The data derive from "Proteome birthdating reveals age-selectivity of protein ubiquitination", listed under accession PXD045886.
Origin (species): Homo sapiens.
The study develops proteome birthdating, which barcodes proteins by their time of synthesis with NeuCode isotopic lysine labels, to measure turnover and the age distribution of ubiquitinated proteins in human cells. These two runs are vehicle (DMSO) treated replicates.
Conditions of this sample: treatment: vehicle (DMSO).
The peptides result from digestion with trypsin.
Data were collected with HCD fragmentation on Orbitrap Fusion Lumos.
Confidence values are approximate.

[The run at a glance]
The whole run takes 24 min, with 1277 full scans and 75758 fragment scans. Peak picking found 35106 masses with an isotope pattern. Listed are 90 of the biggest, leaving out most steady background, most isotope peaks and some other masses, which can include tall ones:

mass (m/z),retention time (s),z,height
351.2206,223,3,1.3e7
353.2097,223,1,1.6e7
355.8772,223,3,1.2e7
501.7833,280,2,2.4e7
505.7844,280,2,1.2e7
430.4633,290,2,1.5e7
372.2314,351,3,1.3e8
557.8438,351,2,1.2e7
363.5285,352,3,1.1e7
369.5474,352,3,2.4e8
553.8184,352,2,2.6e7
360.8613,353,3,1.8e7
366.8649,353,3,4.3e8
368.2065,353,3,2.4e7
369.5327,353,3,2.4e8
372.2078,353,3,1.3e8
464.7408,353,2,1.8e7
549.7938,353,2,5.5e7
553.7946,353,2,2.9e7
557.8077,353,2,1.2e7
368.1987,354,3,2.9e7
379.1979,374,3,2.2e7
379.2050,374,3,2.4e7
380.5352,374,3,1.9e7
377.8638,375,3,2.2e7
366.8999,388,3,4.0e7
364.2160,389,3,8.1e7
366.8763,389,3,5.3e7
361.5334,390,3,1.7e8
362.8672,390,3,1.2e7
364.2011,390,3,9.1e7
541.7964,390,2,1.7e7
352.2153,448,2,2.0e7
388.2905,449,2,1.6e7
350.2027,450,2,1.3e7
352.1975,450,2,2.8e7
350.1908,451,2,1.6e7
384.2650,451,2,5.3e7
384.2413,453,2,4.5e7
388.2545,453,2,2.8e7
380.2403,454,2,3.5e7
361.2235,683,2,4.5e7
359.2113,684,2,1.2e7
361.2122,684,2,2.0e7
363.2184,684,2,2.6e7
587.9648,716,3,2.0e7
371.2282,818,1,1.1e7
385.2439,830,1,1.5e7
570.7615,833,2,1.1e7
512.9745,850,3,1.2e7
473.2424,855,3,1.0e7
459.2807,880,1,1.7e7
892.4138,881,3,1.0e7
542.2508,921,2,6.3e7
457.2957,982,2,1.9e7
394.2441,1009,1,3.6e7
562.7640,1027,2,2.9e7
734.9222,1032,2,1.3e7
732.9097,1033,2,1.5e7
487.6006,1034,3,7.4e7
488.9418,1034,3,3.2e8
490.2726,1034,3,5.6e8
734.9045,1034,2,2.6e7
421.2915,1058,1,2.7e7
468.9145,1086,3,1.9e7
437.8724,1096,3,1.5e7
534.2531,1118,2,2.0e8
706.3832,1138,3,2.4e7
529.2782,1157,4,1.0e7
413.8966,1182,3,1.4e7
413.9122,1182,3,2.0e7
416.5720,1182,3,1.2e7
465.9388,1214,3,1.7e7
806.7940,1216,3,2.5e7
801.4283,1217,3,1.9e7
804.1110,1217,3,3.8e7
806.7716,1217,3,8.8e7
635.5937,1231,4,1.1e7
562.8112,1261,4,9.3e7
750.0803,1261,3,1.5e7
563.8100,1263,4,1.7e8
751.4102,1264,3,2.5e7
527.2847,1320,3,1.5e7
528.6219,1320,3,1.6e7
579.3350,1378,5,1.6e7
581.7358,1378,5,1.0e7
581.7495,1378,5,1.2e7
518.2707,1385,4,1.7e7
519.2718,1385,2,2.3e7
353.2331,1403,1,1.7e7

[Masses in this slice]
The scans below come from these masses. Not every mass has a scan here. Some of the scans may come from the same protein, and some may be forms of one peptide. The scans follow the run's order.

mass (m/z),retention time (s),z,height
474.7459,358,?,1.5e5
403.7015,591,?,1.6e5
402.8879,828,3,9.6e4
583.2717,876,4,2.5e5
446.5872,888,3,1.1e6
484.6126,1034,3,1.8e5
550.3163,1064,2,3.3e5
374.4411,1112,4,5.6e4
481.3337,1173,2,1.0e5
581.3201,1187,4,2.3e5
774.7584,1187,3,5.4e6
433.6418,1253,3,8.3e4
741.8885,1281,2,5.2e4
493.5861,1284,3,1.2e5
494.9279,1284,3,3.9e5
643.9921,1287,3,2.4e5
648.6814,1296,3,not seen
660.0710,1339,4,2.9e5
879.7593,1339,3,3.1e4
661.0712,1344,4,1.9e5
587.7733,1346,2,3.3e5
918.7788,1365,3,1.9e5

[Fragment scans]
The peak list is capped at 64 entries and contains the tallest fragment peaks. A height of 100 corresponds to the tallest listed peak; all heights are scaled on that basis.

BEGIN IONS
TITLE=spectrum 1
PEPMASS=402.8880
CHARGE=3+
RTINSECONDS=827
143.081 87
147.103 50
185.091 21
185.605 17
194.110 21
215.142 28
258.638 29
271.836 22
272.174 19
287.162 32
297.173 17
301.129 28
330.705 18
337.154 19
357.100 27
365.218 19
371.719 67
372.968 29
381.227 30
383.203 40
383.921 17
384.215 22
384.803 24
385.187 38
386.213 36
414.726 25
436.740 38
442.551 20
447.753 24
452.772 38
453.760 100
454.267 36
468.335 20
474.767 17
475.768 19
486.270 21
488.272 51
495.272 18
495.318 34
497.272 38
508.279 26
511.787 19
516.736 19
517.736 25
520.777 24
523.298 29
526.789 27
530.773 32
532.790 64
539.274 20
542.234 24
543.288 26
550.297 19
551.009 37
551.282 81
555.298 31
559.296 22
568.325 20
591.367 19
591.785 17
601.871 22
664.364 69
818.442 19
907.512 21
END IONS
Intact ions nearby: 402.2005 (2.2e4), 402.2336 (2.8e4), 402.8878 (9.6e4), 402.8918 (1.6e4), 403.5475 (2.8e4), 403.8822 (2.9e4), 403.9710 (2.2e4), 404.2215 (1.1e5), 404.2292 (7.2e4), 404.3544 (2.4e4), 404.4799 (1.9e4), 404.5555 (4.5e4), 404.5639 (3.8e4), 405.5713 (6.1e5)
Possible identities:
#1 AAASK[+114.0429]LGEFAK - 99%
Source protein: Serine/threonine-protein phosphatase 2A 65 kDa regulatory subunit A alpha isoform (PPP2R1A, P30153) (or a close relative)
What each peak is:
* 143.081 = b2
* 365.218 = y3
* 453.760 = y7(2+)
* 497.272 = y8(2+)
* 530.773 = b10(2+)
* 532.790 = y9(2+)
* 543.288 = b5
* 551.282 = y5
* 664.364 = y6

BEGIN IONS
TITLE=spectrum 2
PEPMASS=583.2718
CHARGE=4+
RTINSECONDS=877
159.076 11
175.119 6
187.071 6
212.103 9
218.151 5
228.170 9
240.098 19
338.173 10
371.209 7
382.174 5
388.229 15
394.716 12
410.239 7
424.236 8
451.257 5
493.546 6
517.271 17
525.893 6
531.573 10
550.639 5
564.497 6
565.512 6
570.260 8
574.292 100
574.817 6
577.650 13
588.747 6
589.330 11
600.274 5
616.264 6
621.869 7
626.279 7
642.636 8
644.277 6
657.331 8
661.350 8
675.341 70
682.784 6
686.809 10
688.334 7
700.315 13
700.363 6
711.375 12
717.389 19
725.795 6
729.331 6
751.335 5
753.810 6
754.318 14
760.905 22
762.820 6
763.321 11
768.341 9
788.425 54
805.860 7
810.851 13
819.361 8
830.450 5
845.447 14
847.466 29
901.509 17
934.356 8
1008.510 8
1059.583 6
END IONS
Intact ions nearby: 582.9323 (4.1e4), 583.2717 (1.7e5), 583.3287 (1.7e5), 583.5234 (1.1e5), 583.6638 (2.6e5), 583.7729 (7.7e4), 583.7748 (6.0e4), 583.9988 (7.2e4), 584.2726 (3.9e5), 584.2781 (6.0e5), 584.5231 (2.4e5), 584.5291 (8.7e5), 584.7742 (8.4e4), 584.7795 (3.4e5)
Possible identities:
#1 EQFYHSC[+57.0215]K[+114.0429]QYGITGENVR - 99%
Source protein: CDK5 regulatory subunit-associated protein 3 (CDK5RAP3, Q96JB5)
What each peak is:
* 159.076 = internal TG
* 175.119 = y1
* 187.071 = internal GE
* 240.098 = b2-H2O
* 338.173 = y6(2+)
* 388.229 = y3
* 394.716 = y7(2+)
* 517.271 = y4
* 574.292 = y5
* 588.747 = b8-H2O(2+)
* 642.636 = y15(3+)
* 657.331 = y6-H2O
* 675.341 = y6
* 762.820 = b11-H2O(2+)
* 788.425 = y7
* 819.361 = b12-H2O(2+)
* 845.447 = y8
* 934.356 = b7-H2O
* 1008.510 = y9

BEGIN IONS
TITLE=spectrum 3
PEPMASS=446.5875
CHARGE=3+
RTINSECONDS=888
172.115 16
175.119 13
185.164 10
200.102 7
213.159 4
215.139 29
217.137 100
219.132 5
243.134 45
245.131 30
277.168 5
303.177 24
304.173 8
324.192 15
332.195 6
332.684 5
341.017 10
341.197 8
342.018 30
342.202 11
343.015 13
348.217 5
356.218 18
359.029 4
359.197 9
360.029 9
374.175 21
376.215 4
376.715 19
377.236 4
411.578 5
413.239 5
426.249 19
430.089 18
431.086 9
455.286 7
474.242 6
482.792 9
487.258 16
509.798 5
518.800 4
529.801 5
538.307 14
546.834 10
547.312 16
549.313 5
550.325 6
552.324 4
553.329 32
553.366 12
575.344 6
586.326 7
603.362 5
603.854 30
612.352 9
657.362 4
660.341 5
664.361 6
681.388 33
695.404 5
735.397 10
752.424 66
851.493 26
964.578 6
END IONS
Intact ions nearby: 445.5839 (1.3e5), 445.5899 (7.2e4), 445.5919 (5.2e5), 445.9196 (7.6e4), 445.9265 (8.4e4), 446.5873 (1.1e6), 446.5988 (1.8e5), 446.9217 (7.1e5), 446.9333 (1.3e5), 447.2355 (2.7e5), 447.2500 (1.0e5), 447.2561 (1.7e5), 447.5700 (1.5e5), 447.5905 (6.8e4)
Possible identities:
#1 [+42.0106]-MKK[+114.0429]LQGAHLR - 45%
#2 [+42.0106]-MK[+114.0429]KLQGAHLR - 35%
#3 MK[+42.0106]K[+114.0429]LQGAHLR - 10%
The fragments leave the site open.
Source protein: Sodium-dependent proline transporter (SLC6A7, Q99884)
What each peak is (best match):
* 175.119 = y1
* 277.168 = y5(2+)
* 332.684 = y6-NH3(2+)
* 341.197 = y6(2+)
* 518.800 = y8(2+)
* 553.329 = y5
* 657.362 = b4
* 664.361 = y6-NH3
* 681.388 = y6

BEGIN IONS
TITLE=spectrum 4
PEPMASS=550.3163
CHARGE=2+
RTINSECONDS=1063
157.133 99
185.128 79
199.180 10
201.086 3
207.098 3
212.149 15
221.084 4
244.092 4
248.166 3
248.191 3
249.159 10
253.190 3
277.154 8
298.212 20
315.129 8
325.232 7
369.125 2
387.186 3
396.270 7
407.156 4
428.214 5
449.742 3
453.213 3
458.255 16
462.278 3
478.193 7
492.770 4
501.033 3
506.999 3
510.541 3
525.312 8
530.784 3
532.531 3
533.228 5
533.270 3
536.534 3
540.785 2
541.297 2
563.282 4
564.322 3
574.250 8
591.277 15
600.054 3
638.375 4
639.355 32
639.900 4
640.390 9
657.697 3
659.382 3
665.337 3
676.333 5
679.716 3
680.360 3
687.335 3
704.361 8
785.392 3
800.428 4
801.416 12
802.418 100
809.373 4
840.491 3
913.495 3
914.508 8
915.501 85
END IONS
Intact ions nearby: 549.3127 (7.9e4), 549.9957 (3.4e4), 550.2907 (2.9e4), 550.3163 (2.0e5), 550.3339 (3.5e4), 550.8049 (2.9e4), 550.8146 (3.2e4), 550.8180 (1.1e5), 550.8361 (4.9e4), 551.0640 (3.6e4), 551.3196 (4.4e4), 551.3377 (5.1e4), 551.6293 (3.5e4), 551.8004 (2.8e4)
Possible identities: unknown

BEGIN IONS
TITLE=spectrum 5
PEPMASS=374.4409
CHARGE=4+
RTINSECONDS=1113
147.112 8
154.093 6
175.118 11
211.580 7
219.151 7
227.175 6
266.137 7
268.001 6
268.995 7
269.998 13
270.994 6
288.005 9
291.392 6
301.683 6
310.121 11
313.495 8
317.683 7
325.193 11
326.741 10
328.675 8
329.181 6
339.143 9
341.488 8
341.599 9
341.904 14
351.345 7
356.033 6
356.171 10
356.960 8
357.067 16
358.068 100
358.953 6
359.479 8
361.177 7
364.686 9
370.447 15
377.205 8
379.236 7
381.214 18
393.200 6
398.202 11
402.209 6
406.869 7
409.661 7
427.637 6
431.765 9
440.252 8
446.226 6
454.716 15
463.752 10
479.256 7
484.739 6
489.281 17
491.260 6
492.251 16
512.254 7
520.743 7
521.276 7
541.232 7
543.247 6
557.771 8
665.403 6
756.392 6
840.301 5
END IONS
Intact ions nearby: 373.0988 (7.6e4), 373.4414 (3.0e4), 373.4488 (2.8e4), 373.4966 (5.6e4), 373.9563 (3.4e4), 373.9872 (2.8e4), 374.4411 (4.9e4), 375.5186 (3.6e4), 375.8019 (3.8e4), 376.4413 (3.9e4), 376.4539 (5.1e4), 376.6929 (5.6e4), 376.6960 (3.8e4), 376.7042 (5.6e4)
Possible identities:
#1 LDHK[+114.0429]FDLMYAK - 90%
Source protein: Tubulin alpha-1B chain (TUBA1B, P68363) (or a close relative)
What each peak is:
* 147.112 = y1
* 381.214 = y3
* 492.251 = b7(2+)
* 512.254 = y4
* 557.771 = b8(2+)

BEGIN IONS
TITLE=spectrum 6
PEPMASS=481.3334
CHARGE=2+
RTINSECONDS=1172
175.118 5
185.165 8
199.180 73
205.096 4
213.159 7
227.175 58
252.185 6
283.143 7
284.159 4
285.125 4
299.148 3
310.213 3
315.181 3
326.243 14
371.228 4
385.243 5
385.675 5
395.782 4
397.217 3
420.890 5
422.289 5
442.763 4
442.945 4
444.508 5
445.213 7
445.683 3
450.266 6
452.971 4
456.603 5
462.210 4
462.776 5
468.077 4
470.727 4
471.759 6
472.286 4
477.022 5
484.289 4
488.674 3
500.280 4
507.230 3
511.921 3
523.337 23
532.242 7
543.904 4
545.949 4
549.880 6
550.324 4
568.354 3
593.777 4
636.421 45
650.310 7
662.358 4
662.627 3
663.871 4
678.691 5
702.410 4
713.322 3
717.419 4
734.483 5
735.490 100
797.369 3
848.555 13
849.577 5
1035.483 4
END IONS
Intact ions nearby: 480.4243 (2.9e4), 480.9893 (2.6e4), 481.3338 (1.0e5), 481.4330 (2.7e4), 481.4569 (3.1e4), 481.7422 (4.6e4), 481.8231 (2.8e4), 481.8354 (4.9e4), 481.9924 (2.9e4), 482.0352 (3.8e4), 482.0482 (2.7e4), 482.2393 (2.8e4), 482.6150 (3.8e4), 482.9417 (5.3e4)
Possible identities:
#1 LLVITVATK[+4.0251] - 50%
#2 LLVLTVATK[+4.0251] - 50%
The I/L forms fit the peaks equally well.
Source protein: Procollagen-lysine,2-oxoglutarate 5-dioxygenase 2 (PLOD2, O00469) (or a close relative)
What each peak is (best match):
* 185.165 = internal LV-CO
* 199.180 = a2
* 213.159 = internal LV
* 227.175 = b2
* 252.185 = y2
* 326.243 = b3
* 385.243 = internal ITVA
* 422.289 = y4
* 523.337 = y5
* 636.421 = y6
* 735.490 = y7

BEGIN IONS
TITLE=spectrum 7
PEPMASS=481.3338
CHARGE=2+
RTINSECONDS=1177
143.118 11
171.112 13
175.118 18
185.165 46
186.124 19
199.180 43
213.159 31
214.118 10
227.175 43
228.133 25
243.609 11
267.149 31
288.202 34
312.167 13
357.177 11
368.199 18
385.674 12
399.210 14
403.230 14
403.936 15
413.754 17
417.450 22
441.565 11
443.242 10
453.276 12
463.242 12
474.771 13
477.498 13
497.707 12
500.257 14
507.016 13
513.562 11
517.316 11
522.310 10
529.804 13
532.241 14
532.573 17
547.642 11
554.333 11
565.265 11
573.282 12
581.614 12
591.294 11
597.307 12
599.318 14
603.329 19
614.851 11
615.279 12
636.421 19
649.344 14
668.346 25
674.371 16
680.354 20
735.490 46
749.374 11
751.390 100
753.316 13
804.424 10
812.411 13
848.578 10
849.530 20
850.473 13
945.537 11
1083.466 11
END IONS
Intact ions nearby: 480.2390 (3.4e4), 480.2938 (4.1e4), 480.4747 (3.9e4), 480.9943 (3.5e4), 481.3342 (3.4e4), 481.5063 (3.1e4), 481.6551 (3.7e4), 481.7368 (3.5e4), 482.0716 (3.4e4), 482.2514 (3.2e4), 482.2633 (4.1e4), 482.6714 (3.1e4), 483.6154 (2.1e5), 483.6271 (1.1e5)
Possible identities:
#1 LLVITVATK[+4.0251] - 30%
#2 LLVLTVATK[+4.0251] - 30%
The I/L forms fit the peaks equally well.
Source protein: Procollagen-lysine,2-oxoglutarate 5-dioxygenase 2 (PLOD2, O00469) (or a close relative), if the peptide is right
What each peak is (best match):
* 199.180 = a2
* 227.175 = b2
* 636.421 = y6
* 735.490 = y7
* 848.578 = y8

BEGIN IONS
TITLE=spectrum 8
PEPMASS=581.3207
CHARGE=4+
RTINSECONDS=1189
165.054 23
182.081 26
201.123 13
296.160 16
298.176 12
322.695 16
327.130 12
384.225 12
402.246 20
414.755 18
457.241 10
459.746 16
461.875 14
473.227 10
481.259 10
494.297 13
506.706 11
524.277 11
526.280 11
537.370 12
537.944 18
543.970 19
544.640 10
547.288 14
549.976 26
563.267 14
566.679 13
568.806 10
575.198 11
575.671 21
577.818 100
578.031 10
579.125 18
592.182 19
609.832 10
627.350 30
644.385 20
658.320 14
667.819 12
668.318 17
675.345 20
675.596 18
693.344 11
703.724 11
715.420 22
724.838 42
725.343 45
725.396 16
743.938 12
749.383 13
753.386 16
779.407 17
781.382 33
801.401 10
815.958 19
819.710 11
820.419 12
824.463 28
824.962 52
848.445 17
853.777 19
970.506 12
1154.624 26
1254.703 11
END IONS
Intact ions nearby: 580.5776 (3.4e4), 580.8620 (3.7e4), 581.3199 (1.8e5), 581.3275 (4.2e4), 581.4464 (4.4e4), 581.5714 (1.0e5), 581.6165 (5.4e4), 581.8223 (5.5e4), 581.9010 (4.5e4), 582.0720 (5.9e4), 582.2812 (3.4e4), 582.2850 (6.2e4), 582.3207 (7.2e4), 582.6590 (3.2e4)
Possible identities:
#1 VGINYQPPTVVPGGDLAK[+114.0429]VQR - 99%
Source protein: Tubulin alpha-1B chain (TUBA1B, P68363) (or a close relative)
What each peak is:
* 296.160 = internal PPT
* 298.176 = internal PTV
* 322.695 = y4(2+)
* 327.130 = internal PGGD
* 384.225 = b4
* 402.246 = y3
* 414.755 = y6(2+)
* 494.297 = internal PPTVV
* 547.288 = b5
* 549.976 = y15(3+)
* 568.806 = y10-H2O(2+)
* 577.818 = y10(2+)
* 627.350 = y11(2+)
* 644.385 = y4
* 658.320 = b6-NH3
* 675.345 = b6
* 715.420 = y5
* 824.463 = y15(2+)
* 824.962 = y15(2+)+i
* 970.506 = b9
* 1154.624 = y10

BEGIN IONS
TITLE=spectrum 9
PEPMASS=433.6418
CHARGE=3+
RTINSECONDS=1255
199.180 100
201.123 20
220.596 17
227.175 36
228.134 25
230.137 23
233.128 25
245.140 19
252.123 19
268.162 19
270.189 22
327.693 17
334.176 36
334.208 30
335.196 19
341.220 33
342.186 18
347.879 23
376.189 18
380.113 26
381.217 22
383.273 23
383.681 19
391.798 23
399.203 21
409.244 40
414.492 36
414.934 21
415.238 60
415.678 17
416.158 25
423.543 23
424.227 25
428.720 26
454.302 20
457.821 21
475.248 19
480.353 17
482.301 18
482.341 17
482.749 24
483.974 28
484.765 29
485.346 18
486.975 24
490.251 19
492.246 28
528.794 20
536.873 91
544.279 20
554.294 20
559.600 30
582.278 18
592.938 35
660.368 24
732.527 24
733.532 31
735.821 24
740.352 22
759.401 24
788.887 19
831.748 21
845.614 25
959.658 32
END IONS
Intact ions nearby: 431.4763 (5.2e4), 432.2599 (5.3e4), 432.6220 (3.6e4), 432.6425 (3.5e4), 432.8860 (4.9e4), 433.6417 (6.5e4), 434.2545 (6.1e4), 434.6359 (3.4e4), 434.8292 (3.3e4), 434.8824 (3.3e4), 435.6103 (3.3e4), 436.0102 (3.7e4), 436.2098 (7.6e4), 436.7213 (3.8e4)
Possible identities: not identified

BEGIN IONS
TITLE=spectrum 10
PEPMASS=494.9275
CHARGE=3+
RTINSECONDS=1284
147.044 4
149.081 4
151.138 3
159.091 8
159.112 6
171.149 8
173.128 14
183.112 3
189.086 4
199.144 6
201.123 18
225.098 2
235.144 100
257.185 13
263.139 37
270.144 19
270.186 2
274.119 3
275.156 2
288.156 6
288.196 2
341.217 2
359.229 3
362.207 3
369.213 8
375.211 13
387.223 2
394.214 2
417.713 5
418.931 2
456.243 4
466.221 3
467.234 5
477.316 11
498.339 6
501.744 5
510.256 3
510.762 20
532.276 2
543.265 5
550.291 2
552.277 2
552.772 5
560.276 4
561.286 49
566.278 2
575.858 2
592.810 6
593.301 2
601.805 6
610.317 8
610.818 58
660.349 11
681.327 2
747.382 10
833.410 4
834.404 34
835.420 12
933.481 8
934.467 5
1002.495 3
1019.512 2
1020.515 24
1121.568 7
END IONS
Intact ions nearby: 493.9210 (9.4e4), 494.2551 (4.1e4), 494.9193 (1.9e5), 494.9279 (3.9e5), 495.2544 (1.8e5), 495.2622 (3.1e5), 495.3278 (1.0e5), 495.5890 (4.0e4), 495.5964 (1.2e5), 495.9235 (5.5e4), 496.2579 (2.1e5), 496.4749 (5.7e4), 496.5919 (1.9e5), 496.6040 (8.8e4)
Possible identities:
#1 YVVTSVSWWSHK[+4.0251] - 99%
Source protein: Eukaryotic translation initiation factor 3 subunit B (EIF3B, P55884)
What each peak is:
* 151.138 = y1
* 159.091 = W immonium
* 171.149 = internal VV-CO
* 173.128 = internal VT-CO
* 183.112 = internal VT-H2O
* 189.086 = internal TS
* 199.144 = internal VV
* 201.123 = internal VT
* 225.098 = internal SH
* 235.144 = a2
* 263.139 = b2
* 270.144 = internal VTS-H2O
* 270.186 = y2-H2O
* 274.119 = internal SW
* 288.156 = internal VTS
* 288.196 = y2
* 362.207 = b3
* 387.223 = internal VVTS
* 417.713 = y6(2+)
* 510.762 = y8(2+)
* 532.276 = b5-H2O
* 550.291 = b5
* 552.277 = y9-H2O(2+)
* 552.772 = y9-NH3(2+)
* 561.286 = y9(2+)
* 610.818 = y10(2+)
* 660.349 = y11(2+)
* 747.382 = y5
* 933.481 = y7
* 1002.495 = y8-H2O
* 1020.515 = y8
* 1121.568 = y9

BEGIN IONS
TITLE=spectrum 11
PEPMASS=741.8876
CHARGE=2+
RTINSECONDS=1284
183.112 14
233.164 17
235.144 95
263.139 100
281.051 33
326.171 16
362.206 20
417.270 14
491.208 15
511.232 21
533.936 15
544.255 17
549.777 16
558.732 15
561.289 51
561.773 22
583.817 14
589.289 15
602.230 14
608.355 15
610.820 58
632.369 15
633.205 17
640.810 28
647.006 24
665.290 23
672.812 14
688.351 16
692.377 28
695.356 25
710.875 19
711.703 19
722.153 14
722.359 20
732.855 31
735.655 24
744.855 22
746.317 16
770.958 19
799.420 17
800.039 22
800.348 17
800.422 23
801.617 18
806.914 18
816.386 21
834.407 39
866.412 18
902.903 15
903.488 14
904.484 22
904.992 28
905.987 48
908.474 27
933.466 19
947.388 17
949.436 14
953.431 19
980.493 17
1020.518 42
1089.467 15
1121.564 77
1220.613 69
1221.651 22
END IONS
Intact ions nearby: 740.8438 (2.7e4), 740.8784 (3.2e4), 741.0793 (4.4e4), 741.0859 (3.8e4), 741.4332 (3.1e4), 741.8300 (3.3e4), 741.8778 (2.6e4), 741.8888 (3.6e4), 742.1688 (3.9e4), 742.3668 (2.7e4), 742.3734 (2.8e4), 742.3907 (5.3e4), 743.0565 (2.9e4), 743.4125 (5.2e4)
Possible identities:
#1 YVVTSVSWWSHK[+4.0251] - 35%
Source protein: Eukaryotic translation initiation factor 3 subunit B (EIF3B, P55884), if the peptide is right
What each peak is:
* 235.144 = a2
* 263.139 = b2
* 362.206 = b3
* 561.289 = y9(2+)
* 610.820 = y10(2+)
* 834.407 = y6
* 1020.518 = y8
* 1121.564 = y9

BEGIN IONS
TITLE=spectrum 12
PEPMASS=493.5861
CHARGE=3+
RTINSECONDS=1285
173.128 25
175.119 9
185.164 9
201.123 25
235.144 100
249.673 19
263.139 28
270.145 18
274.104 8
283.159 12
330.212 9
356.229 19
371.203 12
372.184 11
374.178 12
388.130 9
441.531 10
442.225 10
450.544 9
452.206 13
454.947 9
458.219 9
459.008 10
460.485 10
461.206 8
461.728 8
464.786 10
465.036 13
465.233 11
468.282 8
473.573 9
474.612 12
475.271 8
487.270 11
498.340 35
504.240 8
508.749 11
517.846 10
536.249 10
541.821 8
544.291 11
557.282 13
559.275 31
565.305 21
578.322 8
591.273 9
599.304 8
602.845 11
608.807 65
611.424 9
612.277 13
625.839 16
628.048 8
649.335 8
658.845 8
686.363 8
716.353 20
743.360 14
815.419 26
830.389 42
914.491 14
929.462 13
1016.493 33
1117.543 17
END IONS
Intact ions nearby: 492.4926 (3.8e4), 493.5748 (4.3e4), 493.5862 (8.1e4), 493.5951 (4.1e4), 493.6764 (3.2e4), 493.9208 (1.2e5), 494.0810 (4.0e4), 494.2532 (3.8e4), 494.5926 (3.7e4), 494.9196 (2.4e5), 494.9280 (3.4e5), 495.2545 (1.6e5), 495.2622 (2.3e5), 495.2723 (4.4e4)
Against scan 10, this peptide measures about 4.02 Da lighter. The peaks in common include scan 10's b2. Moved by the same mass, divided by the ion's charge: scan 10's y5 to 743.360, y7 to 929.462, y8 to 1016.493, y8(2+) to 508.749, y9 to 1117.543.
Possible identities:
#1 YVVTSVSWWSHK - 99%
Source protein: Eukaryotic translation initiation factor 3 subunit B (EIF3B, P55884)
What each peak is:
* 173.128 = internal VT-CO
* 201.123 = internal VT
* 235.144 = a2
* 263.139 = b2
* 371.203 = y3
* 372.184 = y5(2+)
* 465.233 = y7(2+)
* 508.749 = y8(2+)
* 557.282 = y4
* 559.275 = y9(2+)
* 608.807 = y10(2+)
* 649.335 = y11-H2O(2+)
* 743.360 = y5
* 830.389 = y6
* 929.462 = y7
* 1016.493 = y8
* 1117.543 = y9

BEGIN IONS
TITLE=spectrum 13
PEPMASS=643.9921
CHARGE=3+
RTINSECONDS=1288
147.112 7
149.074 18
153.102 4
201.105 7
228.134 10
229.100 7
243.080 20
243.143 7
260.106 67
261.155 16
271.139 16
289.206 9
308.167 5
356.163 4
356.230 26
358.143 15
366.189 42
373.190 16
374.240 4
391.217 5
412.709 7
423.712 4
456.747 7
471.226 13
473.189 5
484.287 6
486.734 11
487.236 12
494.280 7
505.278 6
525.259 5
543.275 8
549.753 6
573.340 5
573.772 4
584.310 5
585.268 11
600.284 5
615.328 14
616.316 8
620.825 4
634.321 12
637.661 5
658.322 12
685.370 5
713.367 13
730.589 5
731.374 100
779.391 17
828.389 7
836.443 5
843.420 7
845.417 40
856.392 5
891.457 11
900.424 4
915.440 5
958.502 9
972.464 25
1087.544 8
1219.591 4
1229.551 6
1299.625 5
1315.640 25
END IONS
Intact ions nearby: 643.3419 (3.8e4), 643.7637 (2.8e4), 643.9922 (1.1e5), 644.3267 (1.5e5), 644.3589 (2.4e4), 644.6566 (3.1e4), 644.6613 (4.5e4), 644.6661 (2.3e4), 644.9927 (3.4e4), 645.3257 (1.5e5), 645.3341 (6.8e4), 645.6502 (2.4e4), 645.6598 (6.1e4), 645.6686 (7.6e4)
Possible identities:
#1 MQLK[+114.0429]PMEINPEMLNK - 99%
Source protein: Ubiquitin carboxyl-terminal hydrolase isozyme L1 (UCHL1, P09936)
What each peak is:
* 147.112 = y1
* 201.105 = internal PM-CO
* 228.134 = internal IN
* 229.100 = internal PM
* 243.080 = b2-NH3
* 243.143 = y2-H2O
* 260.106 = b2
* 261.155 = y2
* 308.167 = b4(2+)
* 356.163 = b3-NH3
* 356.230 = y3-H2O
* 358.143 = internal PME
* 366.189 = y6(2+)
* 373.190 = b3
* 374.240 = y3
* 471.226 = internal PMEI
* 484.287 = internal QLK[+114.0429]
* 486.734 = b7(2+)
* 487.236 = b7(2+)+i
* 505.278 = y4
* 543.275 = b8(2+)
* 585.268 = internal PMEIN
* 600.284 = internal K[+114.0429]PME
* 615.328 = b4
* 616.316 = y5-H2O
* 634.321 = y5
* 658.322 = y11(2+)
* 713.367 = y6-H2O
* 731.374 = y6
* 779.391 = y12(2+)
* 828.389 = y7-NH3
* 843.420 = b6
* 845.417 = y7
* 891.457 = y14-NH3(2+)
* 958.502 = y8
* 972.464 = b7
* 1087.544 = y9
* 1315.640 = y11

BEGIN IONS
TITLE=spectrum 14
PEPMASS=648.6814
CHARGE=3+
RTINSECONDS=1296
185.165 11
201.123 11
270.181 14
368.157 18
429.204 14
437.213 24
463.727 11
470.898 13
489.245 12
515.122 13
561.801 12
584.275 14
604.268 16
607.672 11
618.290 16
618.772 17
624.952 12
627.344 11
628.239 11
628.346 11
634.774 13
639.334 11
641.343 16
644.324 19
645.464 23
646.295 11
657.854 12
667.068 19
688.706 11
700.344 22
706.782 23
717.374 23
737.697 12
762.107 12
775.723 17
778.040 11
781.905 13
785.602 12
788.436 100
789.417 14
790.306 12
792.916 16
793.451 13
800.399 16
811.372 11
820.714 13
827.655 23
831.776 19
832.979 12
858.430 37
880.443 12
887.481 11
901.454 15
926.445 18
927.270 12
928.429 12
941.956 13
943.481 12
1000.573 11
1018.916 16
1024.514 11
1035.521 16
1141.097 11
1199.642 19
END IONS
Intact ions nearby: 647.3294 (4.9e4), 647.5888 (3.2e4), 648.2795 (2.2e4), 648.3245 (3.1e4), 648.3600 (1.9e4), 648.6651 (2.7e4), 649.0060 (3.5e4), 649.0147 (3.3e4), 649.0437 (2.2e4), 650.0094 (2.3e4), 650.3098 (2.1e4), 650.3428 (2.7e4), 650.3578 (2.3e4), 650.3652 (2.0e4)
Possible identities:
#1 QQQFNVQALVAVGDHASK[+4.0251] - 60%
Source protein: Aspartate--tRNA ligase, cytoplasmic (DARS1, P14868), if the peptide is right
What each peak is:
* 368.157 = b3-NH3
* 646.295 = b5
* 700.344 = y7-NH3
* 717.374 = y7
* 887.481 = y9
* 926.445 = b8-H2O
* 1000.573 = y10

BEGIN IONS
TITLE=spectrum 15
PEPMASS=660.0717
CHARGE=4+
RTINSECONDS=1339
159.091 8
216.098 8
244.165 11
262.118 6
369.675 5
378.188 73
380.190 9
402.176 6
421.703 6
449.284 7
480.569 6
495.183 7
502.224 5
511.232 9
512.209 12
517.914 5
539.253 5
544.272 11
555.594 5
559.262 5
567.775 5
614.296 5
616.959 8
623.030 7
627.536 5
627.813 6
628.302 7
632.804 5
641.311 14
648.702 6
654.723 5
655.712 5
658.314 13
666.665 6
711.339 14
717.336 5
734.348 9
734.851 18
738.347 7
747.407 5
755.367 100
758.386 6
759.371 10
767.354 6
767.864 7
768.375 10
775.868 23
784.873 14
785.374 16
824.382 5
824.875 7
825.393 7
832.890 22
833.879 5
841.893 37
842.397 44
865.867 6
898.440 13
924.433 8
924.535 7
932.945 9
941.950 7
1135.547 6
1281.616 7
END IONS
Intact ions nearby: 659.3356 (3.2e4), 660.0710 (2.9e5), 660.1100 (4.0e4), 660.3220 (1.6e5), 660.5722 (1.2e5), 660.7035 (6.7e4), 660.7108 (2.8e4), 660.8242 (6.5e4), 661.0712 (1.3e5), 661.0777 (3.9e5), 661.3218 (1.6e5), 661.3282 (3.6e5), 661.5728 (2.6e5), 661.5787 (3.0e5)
Possible identities:
#1 FNGGGHINHSIFWTNLSPNGGGEPK - 99%
Source protein: Superoxide dismutase [Mn], mitochondrial (SOD2, P04179)
What each peak is:
* 159.091 = W immonium
* 216.098 = internal TN
* 244.165 = y2
* 262.118 = b2
* 369.675 = y8-NH3(2+)
* 378.188 = y8(2+)
* 402.176 = internal WTN
* 421.703 = y9(2+)
* 502.224 = b10-H2O(2+)
* 511.232 = b10(2+)
* 512.209 = internal PNGGGE
* 544.272 = y6
* 559.262 = b11-NH3(2+)
* 567.775 = b11(2+)
* 628.302 = b17(3+)
* 641.311 = b12(2+)
* 658.314 = y7
* 734.348 = b13(2+)
* 738.347 = y8-NH3
* 755.367 = y8
* 775.868 = b14-H2O(2+)
* 784.873 = b14(2+)
* 785.374 = b14(2+)+i
* 824.382 = y9-H2O
* 832.890 = b15-H2O(2+)
* 841.893 = b15(2+)
* 842.397 = y9
* 898.440 = b16(2+)
* 932.945 = b17-H2O(2+)
* 941.950 = b17(2+)
* 1281.616 = b12

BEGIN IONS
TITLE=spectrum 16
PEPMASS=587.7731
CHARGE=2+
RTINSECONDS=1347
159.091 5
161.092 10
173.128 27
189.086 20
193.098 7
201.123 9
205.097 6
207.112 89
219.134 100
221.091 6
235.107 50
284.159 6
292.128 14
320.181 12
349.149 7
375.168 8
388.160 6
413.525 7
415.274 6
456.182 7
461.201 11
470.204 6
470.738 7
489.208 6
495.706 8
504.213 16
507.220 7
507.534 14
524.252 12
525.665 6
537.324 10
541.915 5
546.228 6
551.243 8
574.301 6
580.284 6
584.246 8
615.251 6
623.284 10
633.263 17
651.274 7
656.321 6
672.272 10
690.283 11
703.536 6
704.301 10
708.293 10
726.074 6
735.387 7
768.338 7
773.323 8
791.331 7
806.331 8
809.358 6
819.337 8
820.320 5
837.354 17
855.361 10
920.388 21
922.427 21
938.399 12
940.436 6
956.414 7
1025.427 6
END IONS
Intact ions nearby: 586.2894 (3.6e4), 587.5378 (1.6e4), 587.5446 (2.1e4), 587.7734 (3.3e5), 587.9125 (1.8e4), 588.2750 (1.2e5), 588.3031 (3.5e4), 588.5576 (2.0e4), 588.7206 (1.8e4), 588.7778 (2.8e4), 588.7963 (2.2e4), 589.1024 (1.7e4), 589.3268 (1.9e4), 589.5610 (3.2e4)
Possible identities:
#1 SFGGGTGSGFTSL - 99%
Source protein: Tubulin alpha-1B chain (TUBA1B, P68363) (or a close relative)
What each peak is:
* 161.092 = internal TS-CO
* 189.086 = internal TS
* 201.123 = y2-H2O
* 205.097 = internal FG
* 207.112 = a2
* 219.134 = y2
* 235.107 = b2
* 292.128 = b3
* 320.181 = y3
* 349.149 = b4
* 388.160 = b5-H2O
* 489.208 = b6-H2O
* 507.220 = b6
* 546.228 = b7-H2O
* 633.263 = b8-H2O
* 651.274 = b8
* 690.283 = b9-H2O
* 708.293 = b9
* 837.354 = b10-H2O
* 855.361 = b10
* 922.427 = y11-H2O
* 938.399 = b11-H2O
* 940.436 = y11
* 956.414 = b11
* 1025.427 = b12-H2O

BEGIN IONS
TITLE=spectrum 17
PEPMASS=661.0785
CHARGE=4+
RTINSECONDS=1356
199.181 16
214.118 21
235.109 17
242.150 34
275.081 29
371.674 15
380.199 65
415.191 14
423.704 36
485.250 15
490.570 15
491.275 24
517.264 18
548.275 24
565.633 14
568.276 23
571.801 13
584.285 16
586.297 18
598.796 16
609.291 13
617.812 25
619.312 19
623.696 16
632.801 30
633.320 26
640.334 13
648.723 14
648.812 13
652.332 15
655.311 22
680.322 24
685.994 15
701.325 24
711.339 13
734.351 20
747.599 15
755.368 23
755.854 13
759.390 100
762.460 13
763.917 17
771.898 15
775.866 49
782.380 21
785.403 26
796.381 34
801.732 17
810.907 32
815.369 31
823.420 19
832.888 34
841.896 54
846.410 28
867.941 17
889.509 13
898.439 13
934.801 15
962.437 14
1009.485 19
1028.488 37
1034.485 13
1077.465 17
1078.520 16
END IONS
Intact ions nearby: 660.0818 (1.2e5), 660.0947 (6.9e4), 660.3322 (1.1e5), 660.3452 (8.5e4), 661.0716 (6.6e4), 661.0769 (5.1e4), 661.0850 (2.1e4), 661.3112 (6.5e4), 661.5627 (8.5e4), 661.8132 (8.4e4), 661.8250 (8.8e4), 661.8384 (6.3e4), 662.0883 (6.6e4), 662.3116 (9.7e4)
Relative to scan 15, the neutral mass is about 4.03 Da heavier. The peaks in common include scan 15's b13(2+), b15(2+) and b16(2+). Shifted by that mass, divided by the ion's charge: scan 15's y8 to 759.390, y8(2+) to 380.199, y9 to 846.410.
Possible identities:
#1 FNGGGHINHSIFWTNLSPNGGGEPK[+4.0251] - 65%
Source protein: Superoxide dismutase [Mn], mitochondrial (SOD2, P04179), if the peptide is right
What each peak is:
* 380.199 = y8(2+)
* 485.250 = internal HSIF
* 491.275 = y5
* 632.801 = b12-NH3(2+)
* 734.351 = b13(2+)
* 759.390 = y8
* 775.866 = b14-H2O(2+)
* 810.907 = y15(2+)
* 832.888 = b15-H2O(2+)
* 841.896 = b15(2+)
* 846.410 = y9
* 898.439 = b16(2+)

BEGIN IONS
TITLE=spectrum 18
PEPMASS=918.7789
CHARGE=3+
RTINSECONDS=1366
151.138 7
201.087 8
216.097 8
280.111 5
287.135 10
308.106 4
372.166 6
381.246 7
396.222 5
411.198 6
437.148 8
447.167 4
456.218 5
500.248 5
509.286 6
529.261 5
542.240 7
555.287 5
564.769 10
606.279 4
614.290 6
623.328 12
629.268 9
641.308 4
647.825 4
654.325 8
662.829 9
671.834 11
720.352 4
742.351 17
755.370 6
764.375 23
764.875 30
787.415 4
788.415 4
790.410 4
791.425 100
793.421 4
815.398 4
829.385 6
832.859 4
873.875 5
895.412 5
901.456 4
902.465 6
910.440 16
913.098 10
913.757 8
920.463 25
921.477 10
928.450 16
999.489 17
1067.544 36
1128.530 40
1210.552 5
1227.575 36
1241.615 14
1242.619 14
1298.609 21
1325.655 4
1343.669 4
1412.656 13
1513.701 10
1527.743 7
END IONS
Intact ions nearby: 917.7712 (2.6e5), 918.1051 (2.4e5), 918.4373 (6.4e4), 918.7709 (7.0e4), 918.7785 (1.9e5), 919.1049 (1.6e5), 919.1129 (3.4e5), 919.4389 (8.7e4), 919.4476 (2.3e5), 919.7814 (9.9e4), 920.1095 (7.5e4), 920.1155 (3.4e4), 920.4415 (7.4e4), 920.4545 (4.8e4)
Possible identities:
#1 AYHEQLSVAEITNAC[+57.0215]FEPANQMVK[+4.0251] - 99%
Source protein: Tubulin alpha-1B chain (TUBA1B, P68363) (or a close relative)
What each peak is:
* 151.138 = y1
* 201.087 = internal AE
* 216.097 = internal TN
* 280.111 = internal C[+57.0215]F-CO
* 287.135 = internal TNA
* 308.106 = internal C[+57.0215]F
* 372.166 = b3
* 381.246 = y3
* 396.222 = y7(2+)
* 411.198 = internal PANQ
* 437.148 = internal C[+57.0215]FE
* 447.167 = internal TNAC[+57.0215]
* 456.218 = b8-NH3(2+)
* 500.248 = b9(2+)
* 542.240 = internal PANQM
* 564.769 = b10(2+)
* 614.290 = y10(2+)
* 629.268 = b5
* 641.308 = internal PANQMV
* 662.829 = b12-H2O(2+)
* 671.834 = b12(2+)
* 742.351 = b6
* 755.370 = b14-H2O(2+)
* 764.375 = b14(2+)
* 764.875 = b14(2+)+i
* 829.385 = b7
* 902.465 = y8-H2O
* 910.440 = b8-H2O
* 913.098 = parent-NH3(3+)
* 928.450 = b8
* 999.489 = b9
* 1067.544 = y9
* 1128.530 = b10
* 1210.552 = y10-NH3
* 1227.575 = y10
* 1241.615 = b11
* 1242.619 = b11+i
* 1298.609 = y11
* 1412.656 = y12
* 1513.701 = y13
* 1527.743 = b14

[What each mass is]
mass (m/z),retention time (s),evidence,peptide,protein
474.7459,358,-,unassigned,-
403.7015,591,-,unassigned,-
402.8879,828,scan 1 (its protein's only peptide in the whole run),AAASK[+114.0429]LGEFAK,PPP2R1A (or a close relative) (rests on one peptide)
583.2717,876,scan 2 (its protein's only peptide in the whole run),EQFYHSC[+57.0215]K[+114.0429]QYGITGENVR,CDK5RAP3 (rests on one peptide)
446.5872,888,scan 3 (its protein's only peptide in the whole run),[+42.0106]-MKK[+114.0429]LQGAHLR (site uncertain),SLC6A7 (rests on one peptide)
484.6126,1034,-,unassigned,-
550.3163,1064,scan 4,unassigned,-
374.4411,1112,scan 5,LDHK[+114.0429]FDLMYAK,TUBA1B (or a close relative)
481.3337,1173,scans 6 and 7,LLVITVATK[+4.0251] (I or L uncertain),PLOD2 (or a close relative)
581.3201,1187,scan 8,VGINYQPPTVVPGGDLAK[+114.0429]VQR,TUBA1B (or a close relative)
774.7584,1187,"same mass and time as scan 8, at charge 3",VGINYQPPTVVPGGDLAK[+114.0429]VQR,TUBA1B (or a close relative)
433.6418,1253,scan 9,unassigned,-
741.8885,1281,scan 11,YVVTSVSWWSHK[+4.0251] (only a guess),"EIF3B, if the peptide is right"
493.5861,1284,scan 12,YVVTSVSWWSHK,EIF3B
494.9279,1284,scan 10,YVVTSVSWWSHK[+4.0251],EIF3B
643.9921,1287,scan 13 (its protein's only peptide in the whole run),MQLK[+114.0429]PMEINPEMLNK,UCHL1 (rests on one peptide)
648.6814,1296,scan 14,QQQFNVQALVAVGDHASK[+4.0251] (uncertain),"DARS1, if the peptide is right"
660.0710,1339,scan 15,FNGGGHINHSIFWTNLSPNGGGEPK,SOD2
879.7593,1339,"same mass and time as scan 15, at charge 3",FNGGGHINHSIFWTNLSPNGGGEPK,SOD2
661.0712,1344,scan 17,FNGGGHINHSIFWTNLSPNGGGEPK[+4.0251] (uncertain),"SOD2, if the peptide is right"
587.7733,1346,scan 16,SFGGGTGSGFTSL,TUBA1B (or a close relative)
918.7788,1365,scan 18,AYHEQLSVAEITNAC[+57.0215]FEPANQMVK[+4.0251],TUBA1B (or a close relative)

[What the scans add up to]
- Scans 5, 8, 16 and 18: 4 peptides of Tubulin alpha-1B chain (TUBA1B, P68363). These scans cover residues 140-152, 281-304, 353-373 and 391-401 of its 451 residues. Each could also come from a close relative.